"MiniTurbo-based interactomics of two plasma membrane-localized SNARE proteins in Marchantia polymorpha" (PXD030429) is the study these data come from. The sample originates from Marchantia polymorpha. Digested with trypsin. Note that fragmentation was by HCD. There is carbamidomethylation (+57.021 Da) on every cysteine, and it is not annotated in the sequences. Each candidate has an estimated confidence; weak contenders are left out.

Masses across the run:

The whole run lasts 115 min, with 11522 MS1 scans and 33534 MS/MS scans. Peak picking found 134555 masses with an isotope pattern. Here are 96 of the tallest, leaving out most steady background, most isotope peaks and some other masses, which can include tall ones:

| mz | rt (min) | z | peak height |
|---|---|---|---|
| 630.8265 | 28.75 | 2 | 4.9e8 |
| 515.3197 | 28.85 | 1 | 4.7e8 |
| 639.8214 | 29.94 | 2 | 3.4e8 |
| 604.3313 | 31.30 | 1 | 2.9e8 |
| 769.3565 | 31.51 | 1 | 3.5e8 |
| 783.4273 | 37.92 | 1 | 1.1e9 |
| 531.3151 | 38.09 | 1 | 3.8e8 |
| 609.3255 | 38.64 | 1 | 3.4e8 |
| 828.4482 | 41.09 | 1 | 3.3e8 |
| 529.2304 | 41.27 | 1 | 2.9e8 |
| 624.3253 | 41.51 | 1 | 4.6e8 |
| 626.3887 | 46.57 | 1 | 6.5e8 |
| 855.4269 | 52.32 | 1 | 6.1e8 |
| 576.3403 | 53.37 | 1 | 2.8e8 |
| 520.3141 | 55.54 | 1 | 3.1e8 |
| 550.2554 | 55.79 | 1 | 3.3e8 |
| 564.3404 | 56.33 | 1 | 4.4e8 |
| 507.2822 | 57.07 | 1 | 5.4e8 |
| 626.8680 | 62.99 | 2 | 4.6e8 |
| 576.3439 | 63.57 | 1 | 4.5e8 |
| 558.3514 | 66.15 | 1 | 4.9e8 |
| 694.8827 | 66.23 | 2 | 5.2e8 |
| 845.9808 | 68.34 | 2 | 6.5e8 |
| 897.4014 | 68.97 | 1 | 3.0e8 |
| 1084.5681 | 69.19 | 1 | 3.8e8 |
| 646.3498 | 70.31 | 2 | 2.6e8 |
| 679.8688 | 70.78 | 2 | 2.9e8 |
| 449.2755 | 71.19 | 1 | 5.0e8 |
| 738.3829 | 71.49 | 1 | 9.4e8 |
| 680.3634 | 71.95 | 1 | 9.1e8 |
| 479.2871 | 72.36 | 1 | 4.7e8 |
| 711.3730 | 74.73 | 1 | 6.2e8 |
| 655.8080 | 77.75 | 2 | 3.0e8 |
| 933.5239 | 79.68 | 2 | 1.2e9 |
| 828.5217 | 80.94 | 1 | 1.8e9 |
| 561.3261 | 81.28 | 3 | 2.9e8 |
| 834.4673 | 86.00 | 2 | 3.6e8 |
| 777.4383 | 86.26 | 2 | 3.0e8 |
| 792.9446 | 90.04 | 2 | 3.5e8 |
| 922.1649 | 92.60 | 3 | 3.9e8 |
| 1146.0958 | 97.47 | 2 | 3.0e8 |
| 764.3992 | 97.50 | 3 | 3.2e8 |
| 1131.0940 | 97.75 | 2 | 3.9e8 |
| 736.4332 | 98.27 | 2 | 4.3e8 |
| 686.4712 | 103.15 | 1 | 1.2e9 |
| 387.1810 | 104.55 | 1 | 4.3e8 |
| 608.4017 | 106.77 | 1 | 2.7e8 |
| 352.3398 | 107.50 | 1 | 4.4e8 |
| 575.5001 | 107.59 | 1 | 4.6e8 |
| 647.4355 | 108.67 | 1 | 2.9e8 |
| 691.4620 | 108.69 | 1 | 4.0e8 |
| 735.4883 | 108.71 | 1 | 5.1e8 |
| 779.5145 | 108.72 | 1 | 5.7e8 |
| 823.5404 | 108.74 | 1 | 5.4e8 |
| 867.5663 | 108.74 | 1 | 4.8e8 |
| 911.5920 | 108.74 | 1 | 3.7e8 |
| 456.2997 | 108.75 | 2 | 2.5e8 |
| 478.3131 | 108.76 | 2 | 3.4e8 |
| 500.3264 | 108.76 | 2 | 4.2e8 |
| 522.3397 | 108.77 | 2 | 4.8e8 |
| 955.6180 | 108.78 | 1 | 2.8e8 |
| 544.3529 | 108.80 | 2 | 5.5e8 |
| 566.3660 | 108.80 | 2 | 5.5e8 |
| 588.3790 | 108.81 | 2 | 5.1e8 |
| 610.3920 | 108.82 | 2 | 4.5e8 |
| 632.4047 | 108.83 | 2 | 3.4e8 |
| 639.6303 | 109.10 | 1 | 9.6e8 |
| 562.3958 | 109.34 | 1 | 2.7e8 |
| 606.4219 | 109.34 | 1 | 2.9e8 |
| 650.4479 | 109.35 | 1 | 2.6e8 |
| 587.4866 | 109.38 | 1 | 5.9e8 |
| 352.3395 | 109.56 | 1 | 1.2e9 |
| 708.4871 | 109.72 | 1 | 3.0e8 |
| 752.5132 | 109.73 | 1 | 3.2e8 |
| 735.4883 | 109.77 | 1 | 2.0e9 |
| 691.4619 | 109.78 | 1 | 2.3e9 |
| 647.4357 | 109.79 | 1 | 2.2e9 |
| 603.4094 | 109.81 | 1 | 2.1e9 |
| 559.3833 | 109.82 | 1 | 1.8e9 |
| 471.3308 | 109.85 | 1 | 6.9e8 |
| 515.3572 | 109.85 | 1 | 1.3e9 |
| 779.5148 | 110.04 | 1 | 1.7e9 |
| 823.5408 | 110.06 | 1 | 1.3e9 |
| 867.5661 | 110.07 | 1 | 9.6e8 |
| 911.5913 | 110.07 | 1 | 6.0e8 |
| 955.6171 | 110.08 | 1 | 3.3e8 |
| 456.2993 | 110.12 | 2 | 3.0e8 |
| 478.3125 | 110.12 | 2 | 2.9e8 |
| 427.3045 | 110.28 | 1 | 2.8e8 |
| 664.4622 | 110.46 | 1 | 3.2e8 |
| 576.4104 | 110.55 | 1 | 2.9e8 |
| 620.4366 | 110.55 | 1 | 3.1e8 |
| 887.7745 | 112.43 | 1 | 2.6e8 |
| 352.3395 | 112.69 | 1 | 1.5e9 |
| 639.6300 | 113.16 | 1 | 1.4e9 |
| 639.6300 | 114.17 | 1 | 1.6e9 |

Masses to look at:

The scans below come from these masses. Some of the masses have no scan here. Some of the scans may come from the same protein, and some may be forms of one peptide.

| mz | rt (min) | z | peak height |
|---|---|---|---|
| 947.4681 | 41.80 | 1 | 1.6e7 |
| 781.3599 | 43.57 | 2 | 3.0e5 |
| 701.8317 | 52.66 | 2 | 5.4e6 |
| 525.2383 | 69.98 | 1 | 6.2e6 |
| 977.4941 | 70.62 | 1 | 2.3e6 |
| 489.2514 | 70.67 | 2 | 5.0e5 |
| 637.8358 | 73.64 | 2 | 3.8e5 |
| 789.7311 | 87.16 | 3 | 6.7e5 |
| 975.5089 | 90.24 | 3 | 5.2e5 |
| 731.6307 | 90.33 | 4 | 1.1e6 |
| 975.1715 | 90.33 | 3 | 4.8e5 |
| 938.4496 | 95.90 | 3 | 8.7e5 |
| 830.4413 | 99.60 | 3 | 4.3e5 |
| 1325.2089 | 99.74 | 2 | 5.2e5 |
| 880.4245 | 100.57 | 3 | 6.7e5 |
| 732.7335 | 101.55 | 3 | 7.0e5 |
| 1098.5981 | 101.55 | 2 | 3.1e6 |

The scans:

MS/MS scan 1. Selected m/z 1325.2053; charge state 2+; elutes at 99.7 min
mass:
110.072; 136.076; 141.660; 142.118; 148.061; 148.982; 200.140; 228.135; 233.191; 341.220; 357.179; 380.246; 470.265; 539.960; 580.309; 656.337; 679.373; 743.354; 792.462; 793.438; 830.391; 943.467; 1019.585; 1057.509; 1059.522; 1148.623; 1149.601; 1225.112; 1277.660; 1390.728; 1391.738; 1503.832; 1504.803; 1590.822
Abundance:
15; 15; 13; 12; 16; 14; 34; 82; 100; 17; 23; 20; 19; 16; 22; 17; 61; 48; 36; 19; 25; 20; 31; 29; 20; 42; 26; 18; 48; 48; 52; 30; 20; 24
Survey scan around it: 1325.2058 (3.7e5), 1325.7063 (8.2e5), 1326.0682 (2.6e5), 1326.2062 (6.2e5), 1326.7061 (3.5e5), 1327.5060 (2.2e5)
Candidates: {"LDTLHVINLEEILSGGLSGEELNIA": "90%"}
Annotation: [(110.072, "imm H"), (228.135, "int(GGL)"), (580.309, "b5"), (679.373, "b6"), (792.462, "b7"), (1019.585, "b9"), (1059.522, "y11"), (1148.623, "b10"), (1277.660, "b11"), (1390.728, "b12"), (1391.738, "b12 isotope"), (1503.832, "b13")]

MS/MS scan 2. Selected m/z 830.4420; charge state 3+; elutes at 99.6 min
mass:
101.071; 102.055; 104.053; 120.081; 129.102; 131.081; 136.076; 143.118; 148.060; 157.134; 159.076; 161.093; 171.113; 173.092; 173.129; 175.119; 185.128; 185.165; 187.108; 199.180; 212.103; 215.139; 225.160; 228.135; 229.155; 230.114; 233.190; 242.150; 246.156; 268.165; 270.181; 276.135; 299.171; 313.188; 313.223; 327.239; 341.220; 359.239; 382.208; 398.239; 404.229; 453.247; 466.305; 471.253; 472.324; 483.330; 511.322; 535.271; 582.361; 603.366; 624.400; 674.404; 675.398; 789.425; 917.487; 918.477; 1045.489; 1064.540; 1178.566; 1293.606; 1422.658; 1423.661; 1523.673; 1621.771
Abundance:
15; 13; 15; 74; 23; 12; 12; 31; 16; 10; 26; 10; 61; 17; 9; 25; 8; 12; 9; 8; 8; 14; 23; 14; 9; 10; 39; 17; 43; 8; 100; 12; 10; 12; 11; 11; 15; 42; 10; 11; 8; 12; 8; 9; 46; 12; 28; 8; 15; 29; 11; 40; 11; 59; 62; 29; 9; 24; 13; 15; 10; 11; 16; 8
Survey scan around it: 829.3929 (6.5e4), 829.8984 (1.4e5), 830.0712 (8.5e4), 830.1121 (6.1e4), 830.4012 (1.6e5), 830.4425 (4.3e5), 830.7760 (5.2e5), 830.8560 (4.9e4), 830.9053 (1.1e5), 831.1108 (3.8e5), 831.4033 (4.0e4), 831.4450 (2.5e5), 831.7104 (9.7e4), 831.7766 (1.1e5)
Candidates: {"GLVLGAIASALTEDNFQDAMLLAR": "99%"}
Annotation: [(101.071, "imm Q"), (102.055, "imm E"), (104.053, "imm M"), (120.081, "imm F"), (131.081, "int(AS-CO)"), (143.118, "a2"), (157.134, "int(AI-CO)"), (159.076, "int(AS)"), (171.113, "b2"), (175.119, "y1"), (185.128, "int(AI)"), (212.103, "int(ASA-H2O)"), (215.139, "int(LT)"), (230.114, "int(ASA)"), (242.150, "int(LGA)"), (246.156, "y2"), (270.181, "b3"), (276.135, "int(FQ)"), (313.188, "int(GAIA)"), (341.220, "int(VLGA)"), (359.239, "y3"), (472.324, "y4"), (483.330, "a6"), (511.322, "b6"), (603.366, "y5"), (624.400, "b7"), (674.404, "y6"), (789.425, "y7"), (917.487, "y8"), (1064.540, "y9"), (1293.606, "y11"), (1422.658, "y12"), (1423.661, "y12 isotope")]

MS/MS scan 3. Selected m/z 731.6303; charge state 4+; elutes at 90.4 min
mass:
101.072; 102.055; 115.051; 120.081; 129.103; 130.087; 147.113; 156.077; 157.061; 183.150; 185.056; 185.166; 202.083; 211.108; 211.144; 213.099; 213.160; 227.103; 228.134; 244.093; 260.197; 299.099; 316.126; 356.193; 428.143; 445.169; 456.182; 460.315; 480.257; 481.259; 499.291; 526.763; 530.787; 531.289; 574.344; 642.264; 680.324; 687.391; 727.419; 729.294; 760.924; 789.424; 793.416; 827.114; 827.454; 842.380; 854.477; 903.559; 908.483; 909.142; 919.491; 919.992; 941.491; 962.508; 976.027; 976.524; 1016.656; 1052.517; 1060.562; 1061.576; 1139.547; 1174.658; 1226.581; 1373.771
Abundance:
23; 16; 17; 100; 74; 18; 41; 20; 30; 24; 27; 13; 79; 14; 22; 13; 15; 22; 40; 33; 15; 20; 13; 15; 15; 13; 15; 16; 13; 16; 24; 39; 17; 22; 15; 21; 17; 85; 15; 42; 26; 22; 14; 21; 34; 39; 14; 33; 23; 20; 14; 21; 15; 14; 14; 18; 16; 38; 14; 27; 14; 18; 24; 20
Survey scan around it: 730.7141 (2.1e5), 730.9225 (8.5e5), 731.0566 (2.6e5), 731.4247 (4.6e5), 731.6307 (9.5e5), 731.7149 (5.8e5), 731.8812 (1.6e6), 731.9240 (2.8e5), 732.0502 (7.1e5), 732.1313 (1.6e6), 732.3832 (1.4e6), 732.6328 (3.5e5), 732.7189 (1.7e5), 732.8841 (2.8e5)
Candidates: {"SNNELDATKLSTEFPEMLSIKDSLIK": "99%"}
Annotation: [(102.055, "imm E"), (120.081, "imm F"), (129.103, "y1-H2O"), (130.087, "y1-NH3"), (147.113, "y1"), (185.056, "b2-NH3"), (202.083, "b2"), (260.197, "y2"), (299.099, "b3-NH3"), (316.126, "b3"), (428.143, "b4-NH3"), (445.169, "b4"), (460.315, "y4"), (574.344, "y10++"), (687.391, "y12++"), (760.924, "y13++"), (789.424, "y21+++"), (827.114, "y22+++"), (827.454, "y22+++ isotope"), (903.559, "y8"), (919.491, "y16++"), (919.992, "y16++ isotope"), (976.027, "y17++"), (976.524, "y17++ isotope"), (1373.771, "y12")]

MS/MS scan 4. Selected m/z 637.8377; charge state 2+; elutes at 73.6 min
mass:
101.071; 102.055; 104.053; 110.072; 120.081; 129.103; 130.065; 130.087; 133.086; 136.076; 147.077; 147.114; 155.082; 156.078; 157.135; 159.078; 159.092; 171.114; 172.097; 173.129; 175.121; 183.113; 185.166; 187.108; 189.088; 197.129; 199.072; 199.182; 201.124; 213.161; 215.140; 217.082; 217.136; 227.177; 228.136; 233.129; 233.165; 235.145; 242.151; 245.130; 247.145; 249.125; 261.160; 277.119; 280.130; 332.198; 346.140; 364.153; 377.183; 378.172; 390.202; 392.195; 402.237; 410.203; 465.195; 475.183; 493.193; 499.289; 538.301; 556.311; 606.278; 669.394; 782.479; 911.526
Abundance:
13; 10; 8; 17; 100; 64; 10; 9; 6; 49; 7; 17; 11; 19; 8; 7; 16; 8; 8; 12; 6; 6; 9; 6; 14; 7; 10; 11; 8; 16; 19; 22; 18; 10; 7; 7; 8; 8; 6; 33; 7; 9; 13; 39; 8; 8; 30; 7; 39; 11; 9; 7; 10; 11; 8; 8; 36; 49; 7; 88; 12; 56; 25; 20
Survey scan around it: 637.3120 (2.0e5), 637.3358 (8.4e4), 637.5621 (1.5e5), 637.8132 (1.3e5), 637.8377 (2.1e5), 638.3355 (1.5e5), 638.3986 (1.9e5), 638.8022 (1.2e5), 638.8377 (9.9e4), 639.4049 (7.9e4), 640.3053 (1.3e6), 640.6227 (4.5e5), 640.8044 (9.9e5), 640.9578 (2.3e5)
Candidates: {"DTFEILGPPSAK": "99%"}
Annotation: [(102.055, "imm E"), (120.081, "imm F"), (129.103, "y1-H2O"), (130.087, "y1-NH3"), (147.114, "y1"), (155.082, "int(GP)"), (159.078, "int(SA)"), (171.114, "int(LG)"), (189.088, "a2"), (199.072, "b2-H2O"), (199.182, "int(IL-CO)"), (201.124, "y2-NH3"), (217.082, "b2"), (227.177, "int(IL)"), (249.125, "int(TF)"), (277.119, "int(FE)"), (346.140, "b3-H2O"), (364.153, "b3"), (390.202, "int(FEI)"), (402.237, "y4"), (475.183, "b4-H2O"), (493.193, "b4"), (499.289, "y5"), (538.301, "y6-H2O"), (556.311, "y6"), (606.278, "b5"), (669.394, "y7"), (782.479, "y8"), (911.526, "y9")]

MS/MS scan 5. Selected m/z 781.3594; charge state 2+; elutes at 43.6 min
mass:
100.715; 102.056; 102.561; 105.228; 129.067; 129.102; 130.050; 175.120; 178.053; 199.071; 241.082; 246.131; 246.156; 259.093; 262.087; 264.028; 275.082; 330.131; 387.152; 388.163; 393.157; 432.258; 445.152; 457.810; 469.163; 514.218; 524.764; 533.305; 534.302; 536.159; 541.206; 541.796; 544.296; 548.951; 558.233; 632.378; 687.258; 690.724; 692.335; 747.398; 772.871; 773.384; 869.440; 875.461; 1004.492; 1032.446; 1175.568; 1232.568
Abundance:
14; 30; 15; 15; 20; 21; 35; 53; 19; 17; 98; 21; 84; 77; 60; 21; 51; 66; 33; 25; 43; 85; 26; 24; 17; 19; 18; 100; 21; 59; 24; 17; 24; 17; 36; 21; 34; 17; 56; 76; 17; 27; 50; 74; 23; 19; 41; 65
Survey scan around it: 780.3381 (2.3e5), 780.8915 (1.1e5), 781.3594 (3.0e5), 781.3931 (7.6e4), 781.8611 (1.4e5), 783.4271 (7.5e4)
Candidates: {"[+42.0106]-SEAGGNEQDVTSVAR": "99%"}
Annotation: [(102.056, "a1"), (129.067, "int(AG)"), (130.050, "b1"), (175.120, "y1"), (241.082, "b2-H2O"), (246.156, "y2"), (259.093, "b2"), (330.131, "b3"), (387.152, "b4"), (432.258, "y4"), (533.305, "y5"), (632.378, "y6"), (687.258, "b7"), (747.398, "y7"), (875.461, "y8"), (1175.568, "y11")]

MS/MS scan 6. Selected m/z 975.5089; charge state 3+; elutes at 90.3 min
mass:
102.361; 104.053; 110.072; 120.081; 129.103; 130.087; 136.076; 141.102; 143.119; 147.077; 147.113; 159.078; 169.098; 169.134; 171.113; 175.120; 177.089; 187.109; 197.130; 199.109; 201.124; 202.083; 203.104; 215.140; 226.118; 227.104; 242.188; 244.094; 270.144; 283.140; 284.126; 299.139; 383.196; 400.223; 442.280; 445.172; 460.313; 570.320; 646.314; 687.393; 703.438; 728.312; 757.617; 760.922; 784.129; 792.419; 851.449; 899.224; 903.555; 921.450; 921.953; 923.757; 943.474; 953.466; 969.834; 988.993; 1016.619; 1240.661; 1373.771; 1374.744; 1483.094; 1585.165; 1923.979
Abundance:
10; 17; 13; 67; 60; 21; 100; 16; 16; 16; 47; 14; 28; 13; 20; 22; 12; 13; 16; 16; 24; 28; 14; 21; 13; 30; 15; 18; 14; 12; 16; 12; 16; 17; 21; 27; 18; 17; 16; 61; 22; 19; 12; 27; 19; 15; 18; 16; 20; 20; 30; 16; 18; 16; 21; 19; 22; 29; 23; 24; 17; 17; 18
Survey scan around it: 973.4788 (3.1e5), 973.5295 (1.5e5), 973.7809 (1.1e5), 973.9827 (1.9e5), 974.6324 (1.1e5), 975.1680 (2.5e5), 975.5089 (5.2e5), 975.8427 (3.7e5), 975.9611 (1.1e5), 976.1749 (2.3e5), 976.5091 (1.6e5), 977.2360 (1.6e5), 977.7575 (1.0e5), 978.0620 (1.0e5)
Candidates: {"SNNELDATKLSTEFPEMLSIKDSLIK via the M+1 peak": "90%"}
Annotation: [(104.053, "imm M"), (120.081, "imm F"), (129.103, "y1-H2O"), (130.087, "y1-NH3"), (147.113, "y1"), (202.083, "b2"), (242.188, "y2-H2O"), (445.172, "b4"), (460.313, "y4"), (687.393, "y12++"), (703.438, "y6"), (760.922, "y13++"), (903.555, "y8"), (1373.771, "y12")]

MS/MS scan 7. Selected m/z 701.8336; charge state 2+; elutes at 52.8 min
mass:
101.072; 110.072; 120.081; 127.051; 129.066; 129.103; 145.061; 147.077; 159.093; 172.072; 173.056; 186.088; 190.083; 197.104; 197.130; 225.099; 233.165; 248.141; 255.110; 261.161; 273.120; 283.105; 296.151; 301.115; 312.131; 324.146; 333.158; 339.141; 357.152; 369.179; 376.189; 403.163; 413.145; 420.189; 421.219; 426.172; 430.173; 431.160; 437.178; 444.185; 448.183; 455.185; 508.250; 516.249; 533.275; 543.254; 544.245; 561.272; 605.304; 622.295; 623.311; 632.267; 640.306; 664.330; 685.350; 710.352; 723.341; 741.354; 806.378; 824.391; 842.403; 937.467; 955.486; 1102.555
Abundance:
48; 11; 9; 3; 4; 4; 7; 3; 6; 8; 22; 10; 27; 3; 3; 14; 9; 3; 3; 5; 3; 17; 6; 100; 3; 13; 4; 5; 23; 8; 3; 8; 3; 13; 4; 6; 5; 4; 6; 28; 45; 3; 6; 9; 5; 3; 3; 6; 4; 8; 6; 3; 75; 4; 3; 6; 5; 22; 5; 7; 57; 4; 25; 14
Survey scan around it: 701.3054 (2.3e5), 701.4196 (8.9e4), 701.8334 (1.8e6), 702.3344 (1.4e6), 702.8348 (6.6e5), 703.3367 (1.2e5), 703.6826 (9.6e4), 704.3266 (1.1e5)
Candidates: {"DGQFITTPVSHSGG": "99%"}
Annotation: [(101.072, "imm Q"), (110.072, "imm H"), (120.081, "imm F"), (145.061, "a2"), (173.056, "b2"), (186.088, "int(GQ)"), (197.104, "int(SH-CO)"), (197.130, "int(PV)"), (225.099, "int(SH)"), (233.165, "int(FI-CO)"), (261.161, "int(FI)"), (273.120, "a3"), (283.105, "b3-H2O"), (301.115, "b3"), (312.131, "int(SHS)"), (333.158, "int(GQF)"), (339.141, "y4-H2O"), (357.152, "y4"), (420.189, "a4"), (421.219, "int(PVSH)"), (426.172, "y5-H2O"), (430.173, "b4-H2O"), (431.160, "b4-NH3"), (444.185, "y5"), (448.183, "b4"), (508.250, "int(PVSHS)"), (533.275, "a5"), (543.254, "y6"), (544.245, "b5-NH3"), (561.272, "b5"), (622.295, "y7-H2O"), (640.306, "y7"), (723.341, "y8-H2O"), (741.354, "y8"), (824.391, "y9-H2O"), (842.403, "y9"), (955.486, "y10"), (1102.555, "y11")]

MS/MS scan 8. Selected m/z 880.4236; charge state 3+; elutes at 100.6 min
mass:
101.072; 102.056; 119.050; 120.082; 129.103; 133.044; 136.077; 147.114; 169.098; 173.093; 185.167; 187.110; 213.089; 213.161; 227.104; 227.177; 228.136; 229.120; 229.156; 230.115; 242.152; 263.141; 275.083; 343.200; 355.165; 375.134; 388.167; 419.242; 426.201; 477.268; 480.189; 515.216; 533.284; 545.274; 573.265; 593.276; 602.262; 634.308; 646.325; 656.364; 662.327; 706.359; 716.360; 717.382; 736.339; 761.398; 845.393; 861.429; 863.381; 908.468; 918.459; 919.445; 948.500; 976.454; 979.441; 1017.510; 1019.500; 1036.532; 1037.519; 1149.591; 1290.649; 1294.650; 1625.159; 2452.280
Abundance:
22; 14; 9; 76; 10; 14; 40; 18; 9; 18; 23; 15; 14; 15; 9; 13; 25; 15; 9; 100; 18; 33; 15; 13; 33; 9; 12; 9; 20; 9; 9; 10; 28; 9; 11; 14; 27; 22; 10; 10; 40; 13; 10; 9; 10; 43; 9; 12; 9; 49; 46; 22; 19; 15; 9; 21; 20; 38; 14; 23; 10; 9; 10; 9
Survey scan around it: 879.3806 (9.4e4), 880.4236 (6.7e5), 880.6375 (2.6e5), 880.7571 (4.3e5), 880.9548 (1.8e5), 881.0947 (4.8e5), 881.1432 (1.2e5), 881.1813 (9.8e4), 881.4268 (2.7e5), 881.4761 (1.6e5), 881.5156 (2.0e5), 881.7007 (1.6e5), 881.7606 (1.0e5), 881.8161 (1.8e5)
Candidates: {"DVCNLFNINADDVIQFVENRPF": "99%"}
Annotation: [(101.072, "imm Q"), (102.056, "imm E"), (120.082, "imm F"), (133.044, "imm C(cam)"), (187.110, "a2"), (263.141, "y2"), (375.134, "b3"), (388.167, "int(CNL)"), (419.242, "y3"), (533.284, "y4"), (602.262, "b5"), (662.327, "y5"), (761.398, "y6"), (863.381, "b7"), (908.468, "y7"), (976.454, "b8"), (1019.500, "y17++"), (1036.532, "y8"), (1149.591, "y9")]

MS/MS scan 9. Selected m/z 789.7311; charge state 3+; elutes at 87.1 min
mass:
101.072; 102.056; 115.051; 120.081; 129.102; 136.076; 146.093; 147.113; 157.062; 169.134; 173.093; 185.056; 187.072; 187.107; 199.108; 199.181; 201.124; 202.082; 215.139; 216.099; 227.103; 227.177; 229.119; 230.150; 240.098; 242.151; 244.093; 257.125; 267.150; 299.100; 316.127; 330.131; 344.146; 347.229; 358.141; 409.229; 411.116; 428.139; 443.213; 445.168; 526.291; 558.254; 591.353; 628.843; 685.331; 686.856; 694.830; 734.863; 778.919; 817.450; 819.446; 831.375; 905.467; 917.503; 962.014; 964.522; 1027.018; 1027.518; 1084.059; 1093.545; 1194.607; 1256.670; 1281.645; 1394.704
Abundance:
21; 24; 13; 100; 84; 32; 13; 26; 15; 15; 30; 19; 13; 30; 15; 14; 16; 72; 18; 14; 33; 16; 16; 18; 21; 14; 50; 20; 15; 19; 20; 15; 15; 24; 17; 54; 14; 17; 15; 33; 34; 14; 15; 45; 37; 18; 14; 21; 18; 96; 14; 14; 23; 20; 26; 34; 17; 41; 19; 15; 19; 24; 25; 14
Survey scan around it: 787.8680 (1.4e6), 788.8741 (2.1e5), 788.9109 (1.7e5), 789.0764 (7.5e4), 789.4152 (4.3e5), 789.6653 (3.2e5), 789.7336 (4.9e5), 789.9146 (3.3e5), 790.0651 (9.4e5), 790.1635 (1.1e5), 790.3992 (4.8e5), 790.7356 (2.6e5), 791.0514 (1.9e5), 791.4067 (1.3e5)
Compared with scan 3, the neutral mass is about 556.32 Da lighter. Recurring here: scan 3's b2, b3, b4 and y1. Moved by the same mass, divided by the ion's charge: scan 3's y8 to 347.229 (y3 here), y12 to 817.450 (y7 here), y12++ to 409.229 (y7++ here).
Candidates: {"SNNELDATKLSTEFPEMLSIK": "99%"}
Annotation: [(102.056, "imm E"), (120.081, "imm F"), (129.102, "y1-H2O"), (147.113, "y1"), (173.093, "int(AT)"), (185.056, "b2-NH3"), (187.072, "int(DA)"), (199.108, "int(PE-CO)"), (201.124, "int(LS)"), (202.082, "b2"), (216.099, "int(NE-CO)"), (227.103, "int(PE)"), (229.119, "int(LD)"), (230.150, "int(TK)"), (244.093, "int(NE)"), (299.100, "b3-NH3"), (316.127, "b3"), (347.229, "y3"), (358.141, "int(PEM)"), (409.229, "y7++"), (428.139, "b4-NH3"), (445.168, "b4"), (558.254, "b5"), (591.353, "y5"), (817.450, "y7"), (905.467, "y16++"), (962.014, "y17++"), (964.522, "y8"), (1194.607, "y10"), (1281.645, "y11")]

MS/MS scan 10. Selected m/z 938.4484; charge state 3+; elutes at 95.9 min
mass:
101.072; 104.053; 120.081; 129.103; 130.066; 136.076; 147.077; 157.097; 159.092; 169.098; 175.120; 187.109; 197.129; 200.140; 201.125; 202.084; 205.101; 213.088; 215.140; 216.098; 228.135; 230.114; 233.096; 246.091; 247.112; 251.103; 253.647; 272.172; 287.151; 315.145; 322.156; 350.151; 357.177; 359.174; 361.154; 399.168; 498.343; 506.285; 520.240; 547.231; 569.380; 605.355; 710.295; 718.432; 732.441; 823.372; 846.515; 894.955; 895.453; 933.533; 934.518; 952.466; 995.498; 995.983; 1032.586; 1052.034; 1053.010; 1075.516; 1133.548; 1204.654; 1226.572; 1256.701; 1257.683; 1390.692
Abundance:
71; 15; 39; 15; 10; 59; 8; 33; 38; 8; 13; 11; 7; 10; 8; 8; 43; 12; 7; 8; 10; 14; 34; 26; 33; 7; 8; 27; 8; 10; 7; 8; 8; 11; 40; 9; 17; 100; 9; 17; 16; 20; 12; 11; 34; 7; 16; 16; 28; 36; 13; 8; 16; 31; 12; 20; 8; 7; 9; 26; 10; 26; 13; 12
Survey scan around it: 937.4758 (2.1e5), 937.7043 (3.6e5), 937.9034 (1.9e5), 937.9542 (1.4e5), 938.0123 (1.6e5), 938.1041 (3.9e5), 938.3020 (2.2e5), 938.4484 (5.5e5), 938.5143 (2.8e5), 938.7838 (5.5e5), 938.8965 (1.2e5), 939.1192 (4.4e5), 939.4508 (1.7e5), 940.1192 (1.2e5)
Candidates: {"TMQWYISNPDWWGDVSGALVPHPR via the M+1 peak": "98%"}
Annotation: [(101.072, "imm Q"), (104.053, "imm M"), (136.076, "imm Y"), (159.092, "imm W"), (169.098, "int(VS-H2O)"), (175.120, "y1"), (187.109, "int(VS)"), (197.129, "int(VP)"), (201.125, "int(IS)"), (202.084, "int(SN)"), (205.101, "a2"), (213.088, "int(PD)"), (216.098, "int(SGA)"), (233.096, "b2"), (253.647, "y4++"), (272.172, "y2"), (287.151, "int(QW-CO)"), (315.145, "int(QW)"), (322.156, "int(WY-CO)"), (350.151, "int(WY)"), (361.154, "b3"), (399.168, "int(PDW)"), (506.285, "y4"), (547.231, "b4"), (605.355, "y5"), (710.295, "b5"), (718.432, "y6"), (823.372, "b6"), (894.955, "y16++"), (895.453, "y16++ isotope"), (933.533, "y9"), (995.498, "y18++"), (1032.586, "y10"), (1052.034, "y19++"), (1133.548, "y20++"), (1204.654, "y12"), (1226.572, "y21++")]

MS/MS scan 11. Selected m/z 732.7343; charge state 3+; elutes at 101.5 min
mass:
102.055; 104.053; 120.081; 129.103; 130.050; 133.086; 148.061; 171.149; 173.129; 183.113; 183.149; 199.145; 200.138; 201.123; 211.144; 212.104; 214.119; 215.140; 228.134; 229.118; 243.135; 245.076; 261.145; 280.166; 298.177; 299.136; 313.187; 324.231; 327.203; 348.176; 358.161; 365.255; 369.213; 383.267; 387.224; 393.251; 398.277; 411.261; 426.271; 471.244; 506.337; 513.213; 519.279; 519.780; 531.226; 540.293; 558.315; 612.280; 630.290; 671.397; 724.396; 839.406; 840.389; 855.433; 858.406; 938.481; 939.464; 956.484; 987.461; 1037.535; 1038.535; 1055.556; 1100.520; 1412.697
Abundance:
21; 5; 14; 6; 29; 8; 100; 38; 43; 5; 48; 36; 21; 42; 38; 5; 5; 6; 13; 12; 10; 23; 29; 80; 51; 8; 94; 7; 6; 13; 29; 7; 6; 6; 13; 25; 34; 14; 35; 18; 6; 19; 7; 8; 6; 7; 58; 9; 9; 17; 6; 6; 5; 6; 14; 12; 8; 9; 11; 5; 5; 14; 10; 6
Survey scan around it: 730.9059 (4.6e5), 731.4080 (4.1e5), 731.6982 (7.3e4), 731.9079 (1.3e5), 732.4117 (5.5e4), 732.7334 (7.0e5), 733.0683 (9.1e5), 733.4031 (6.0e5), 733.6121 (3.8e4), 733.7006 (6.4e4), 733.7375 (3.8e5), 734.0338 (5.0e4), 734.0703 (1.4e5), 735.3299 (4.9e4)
Candidates: {"VVNIPNSMTVLDELLPISIE": "99%"}
Annotation: [(102.055, "imm E"), (104.053, "imm M"), (130.050, "y1-H2O"), (148.061, "y1"), (171.149, "a2"), (173.129, "int(TV-CO)"), (183.113, "int(TV-H2O)"), (183.149, "int(IP-CO)"), (199.145, "b2"), (200.138, "int(NI-CO)"), (201.123, "int(TV)"), (211.144, "int(IP)"), (212.104, "int(PN)"), (214.119, "int(VN)"), (228.134, "int(NI)"), (229.118, "int(LD)"), (243.135, "y2-H2O"), (245.076, "int(DE)"), (261.145, "y2"), (280.166, "int(PIS-H2O)"), (298.177, "int(PIS)"), (299.136, "int(PNS)"), (313.187, "b3"), (327.203, "int(VNI)"), (348.176, "y3"), (358.161, "int(LDE)"), (398.277, "a4"), (411.261, "int(LPIS)"), (426.271, "b4"), (471.244, "int(LDEL)"), (531.226, "int(PNSMT)"), (540.293, "y5-H2O"), (558.315, "y5"), (630.290, "int(PNSMTV)"), (671.397, "y6"), (724.396, "b7"), (855.433, "b8"), (938.481, "b9-H2O"), (939.464, "b9-NH3"), (956.484, "b9"), (1037.535, "b10-H2O"), (1038.535, "b10-NH3"), (1055.556, "b10"), (1412.697, "b13")]

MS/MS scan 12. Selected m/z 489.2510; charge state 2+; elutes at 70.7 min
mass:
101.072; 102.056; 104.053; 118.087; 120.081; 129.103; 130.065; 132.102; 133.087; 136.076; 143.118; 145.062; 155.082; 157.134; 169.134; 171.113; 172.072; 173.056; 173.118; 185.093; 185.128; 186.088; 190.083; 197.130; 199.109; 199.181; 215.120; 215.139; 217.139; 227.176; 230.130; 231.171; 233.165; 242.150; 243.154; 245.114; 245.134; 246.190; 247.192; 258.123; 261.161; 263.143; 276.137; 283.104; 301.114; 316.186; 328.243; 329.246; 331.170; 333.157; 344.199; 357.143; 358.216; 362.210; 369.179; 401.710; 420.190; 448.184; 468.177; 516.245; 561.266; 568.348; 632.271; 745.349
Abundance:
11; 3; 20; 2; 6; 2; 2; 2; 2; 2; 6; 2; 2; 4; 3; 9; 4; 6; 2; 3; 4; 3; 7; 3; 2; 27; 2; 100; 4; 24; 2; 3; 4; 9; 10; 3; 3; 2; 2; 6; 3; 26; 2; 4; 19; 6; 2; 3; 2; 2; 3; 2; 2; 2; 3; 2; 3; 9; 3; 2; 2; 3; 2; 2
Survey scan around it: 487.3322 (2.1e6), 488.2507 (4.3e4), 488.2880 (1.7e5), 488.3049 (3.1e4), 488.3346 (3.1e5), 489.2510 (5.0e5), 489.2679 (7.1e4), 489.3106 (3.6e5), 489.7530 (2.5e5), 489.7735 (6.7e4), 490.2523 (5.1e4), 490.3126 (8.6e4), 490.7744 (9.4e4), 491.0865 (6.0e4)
Relative to scan 7, this peptide measures about 425.17 Da lighter. The peaks in common include scan 7's b2, b3, b4 and b5. Moved by the same mass: that scan's y6 to 118.087 (y1 here), y7 to 215.139 (y2 here), y8 to 316.186 (y3 here).
Candidates: {"DGQFITTPV": "99%"}
Annotation: [(101.072, "imm Q"), (118.087, "y1"), (120.081, "imm F"), (145.062, "a2"), (173.056, "b2"), (197.130, "y2-H2O"), (215.139, "y2"), (283.104, "b3-H2O"), (301.114, "b3"), (316.186, "y3"), (333.157, "int(GQF)"), (344.199, "int(FIT-H2O)"), (362.210, "int(FIT)"), (420.190, "a4"), (448.184, "b4"), (561.266, "b5"), (745.349, "b7-H2O")]

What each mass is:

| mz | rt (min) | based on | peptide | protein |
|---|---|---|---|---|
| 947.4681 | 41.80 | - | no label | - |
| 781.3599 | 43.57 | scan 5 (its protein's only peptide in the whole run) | [+42.0106]-SEAGGNEQDVTSVAR | TPX2 C-terminal domain-containing protein (A0A176VI50) (rests on one peptide) |
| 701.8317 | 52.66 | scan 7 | DGQFITTPVSHSGG | C-CAP/cofactor C-like domain-containing protein (A0A176VNS2) |
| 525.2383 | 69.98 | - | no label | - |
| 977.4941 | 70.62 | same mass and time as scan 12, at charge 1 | DGQFITTPV | C-CAP/cofactor C-like domain-containing protein (A0A176VNS2) |
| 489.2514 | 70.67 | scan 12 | DGQFITTPV | C-CAP/cofactor C-like domain-containing protein (A0A176VNS2) |
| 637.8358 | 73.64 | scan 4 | DTFEILGPPSAK | Elongator complex protein 1 (A0A176VFX7) |
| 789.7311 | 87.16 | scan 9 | SNNELDATKLSTEFPEMLSIK | UDP-glucose 4,6-dehydratase (A0A176W4M3) |
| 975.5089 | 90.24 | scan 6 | SNNELDATKLSTEFPEMLSIKDSLIK via the M+1 peak | UDP-glucose 4,6-dehydratase (A0A176W4M3) |
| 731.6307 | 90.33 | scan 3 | SNNELDATKLSTEFPEMLSIKDSLIK | UDP-glucose 4,6-dehydratase (A0A176W4M3) |
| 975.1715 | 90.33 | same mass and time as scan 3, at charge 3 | SNNELDATKLSTEFPEMLSIKDSLIK | UDP-glucose 4,6-dehydratase (A0A176W4M3) |
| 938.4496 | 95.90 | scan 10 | TMQWYISNPDWWGDVSGALVPHPR via the M+1 peak | UDP-glucose 4,6-dehydratase (A0A176W4M3) |
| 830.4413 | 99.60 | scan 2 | GLVLGAIASALTEDNFQDAMLLAR | Elongator complex protein 1 (A0A176VFX7) |
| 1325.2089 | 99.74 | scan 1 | LDTLHVINLEEILSGGLSGEELNIA | Elongator complex protein 1 (A0A176VFX7) |
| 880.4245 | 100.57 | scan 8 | DVCNLFNINADDVIQFVENRPF | UDP-glucose 4,6-dehydratase (A0A176W4M3) |
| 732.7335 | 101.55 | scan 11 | VVNIPNSMTVLDELLPISIE | UDP-glucose 4,6-dehydratase (A0A176W4M3) |
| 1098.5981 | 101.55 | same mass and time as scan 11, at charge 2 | VVNIPNSMTVLDELLPISIE | UDP-glucose 4,6-dehydratase (A0A176W4M3) |

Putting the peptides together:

- Scans 1, 2 and 4: 3 peptides of Elongator complex protein 1 (AXG93_909s1120, A0A176VFX7). These scans cover residues 265-276, 666-690 and 757-780 of its 1577 residues.
- Scans 3, 6, 8, 9, 10 and 11: 5 peptides of UDP-glucose 4,6-dehydratase (AXG93_4666s1170, A0A176W4M3). These scans cover residues 269-290, 320-343, 572-591 and 645-670 of its 683 residues.
- Scans 7 and 12: 2 peptides of C-CAP/cofactor C-like domain-containing protein (AXG93_613s1030, A0A176VNS2). These scans cover residues 507-520 of its 520 residues.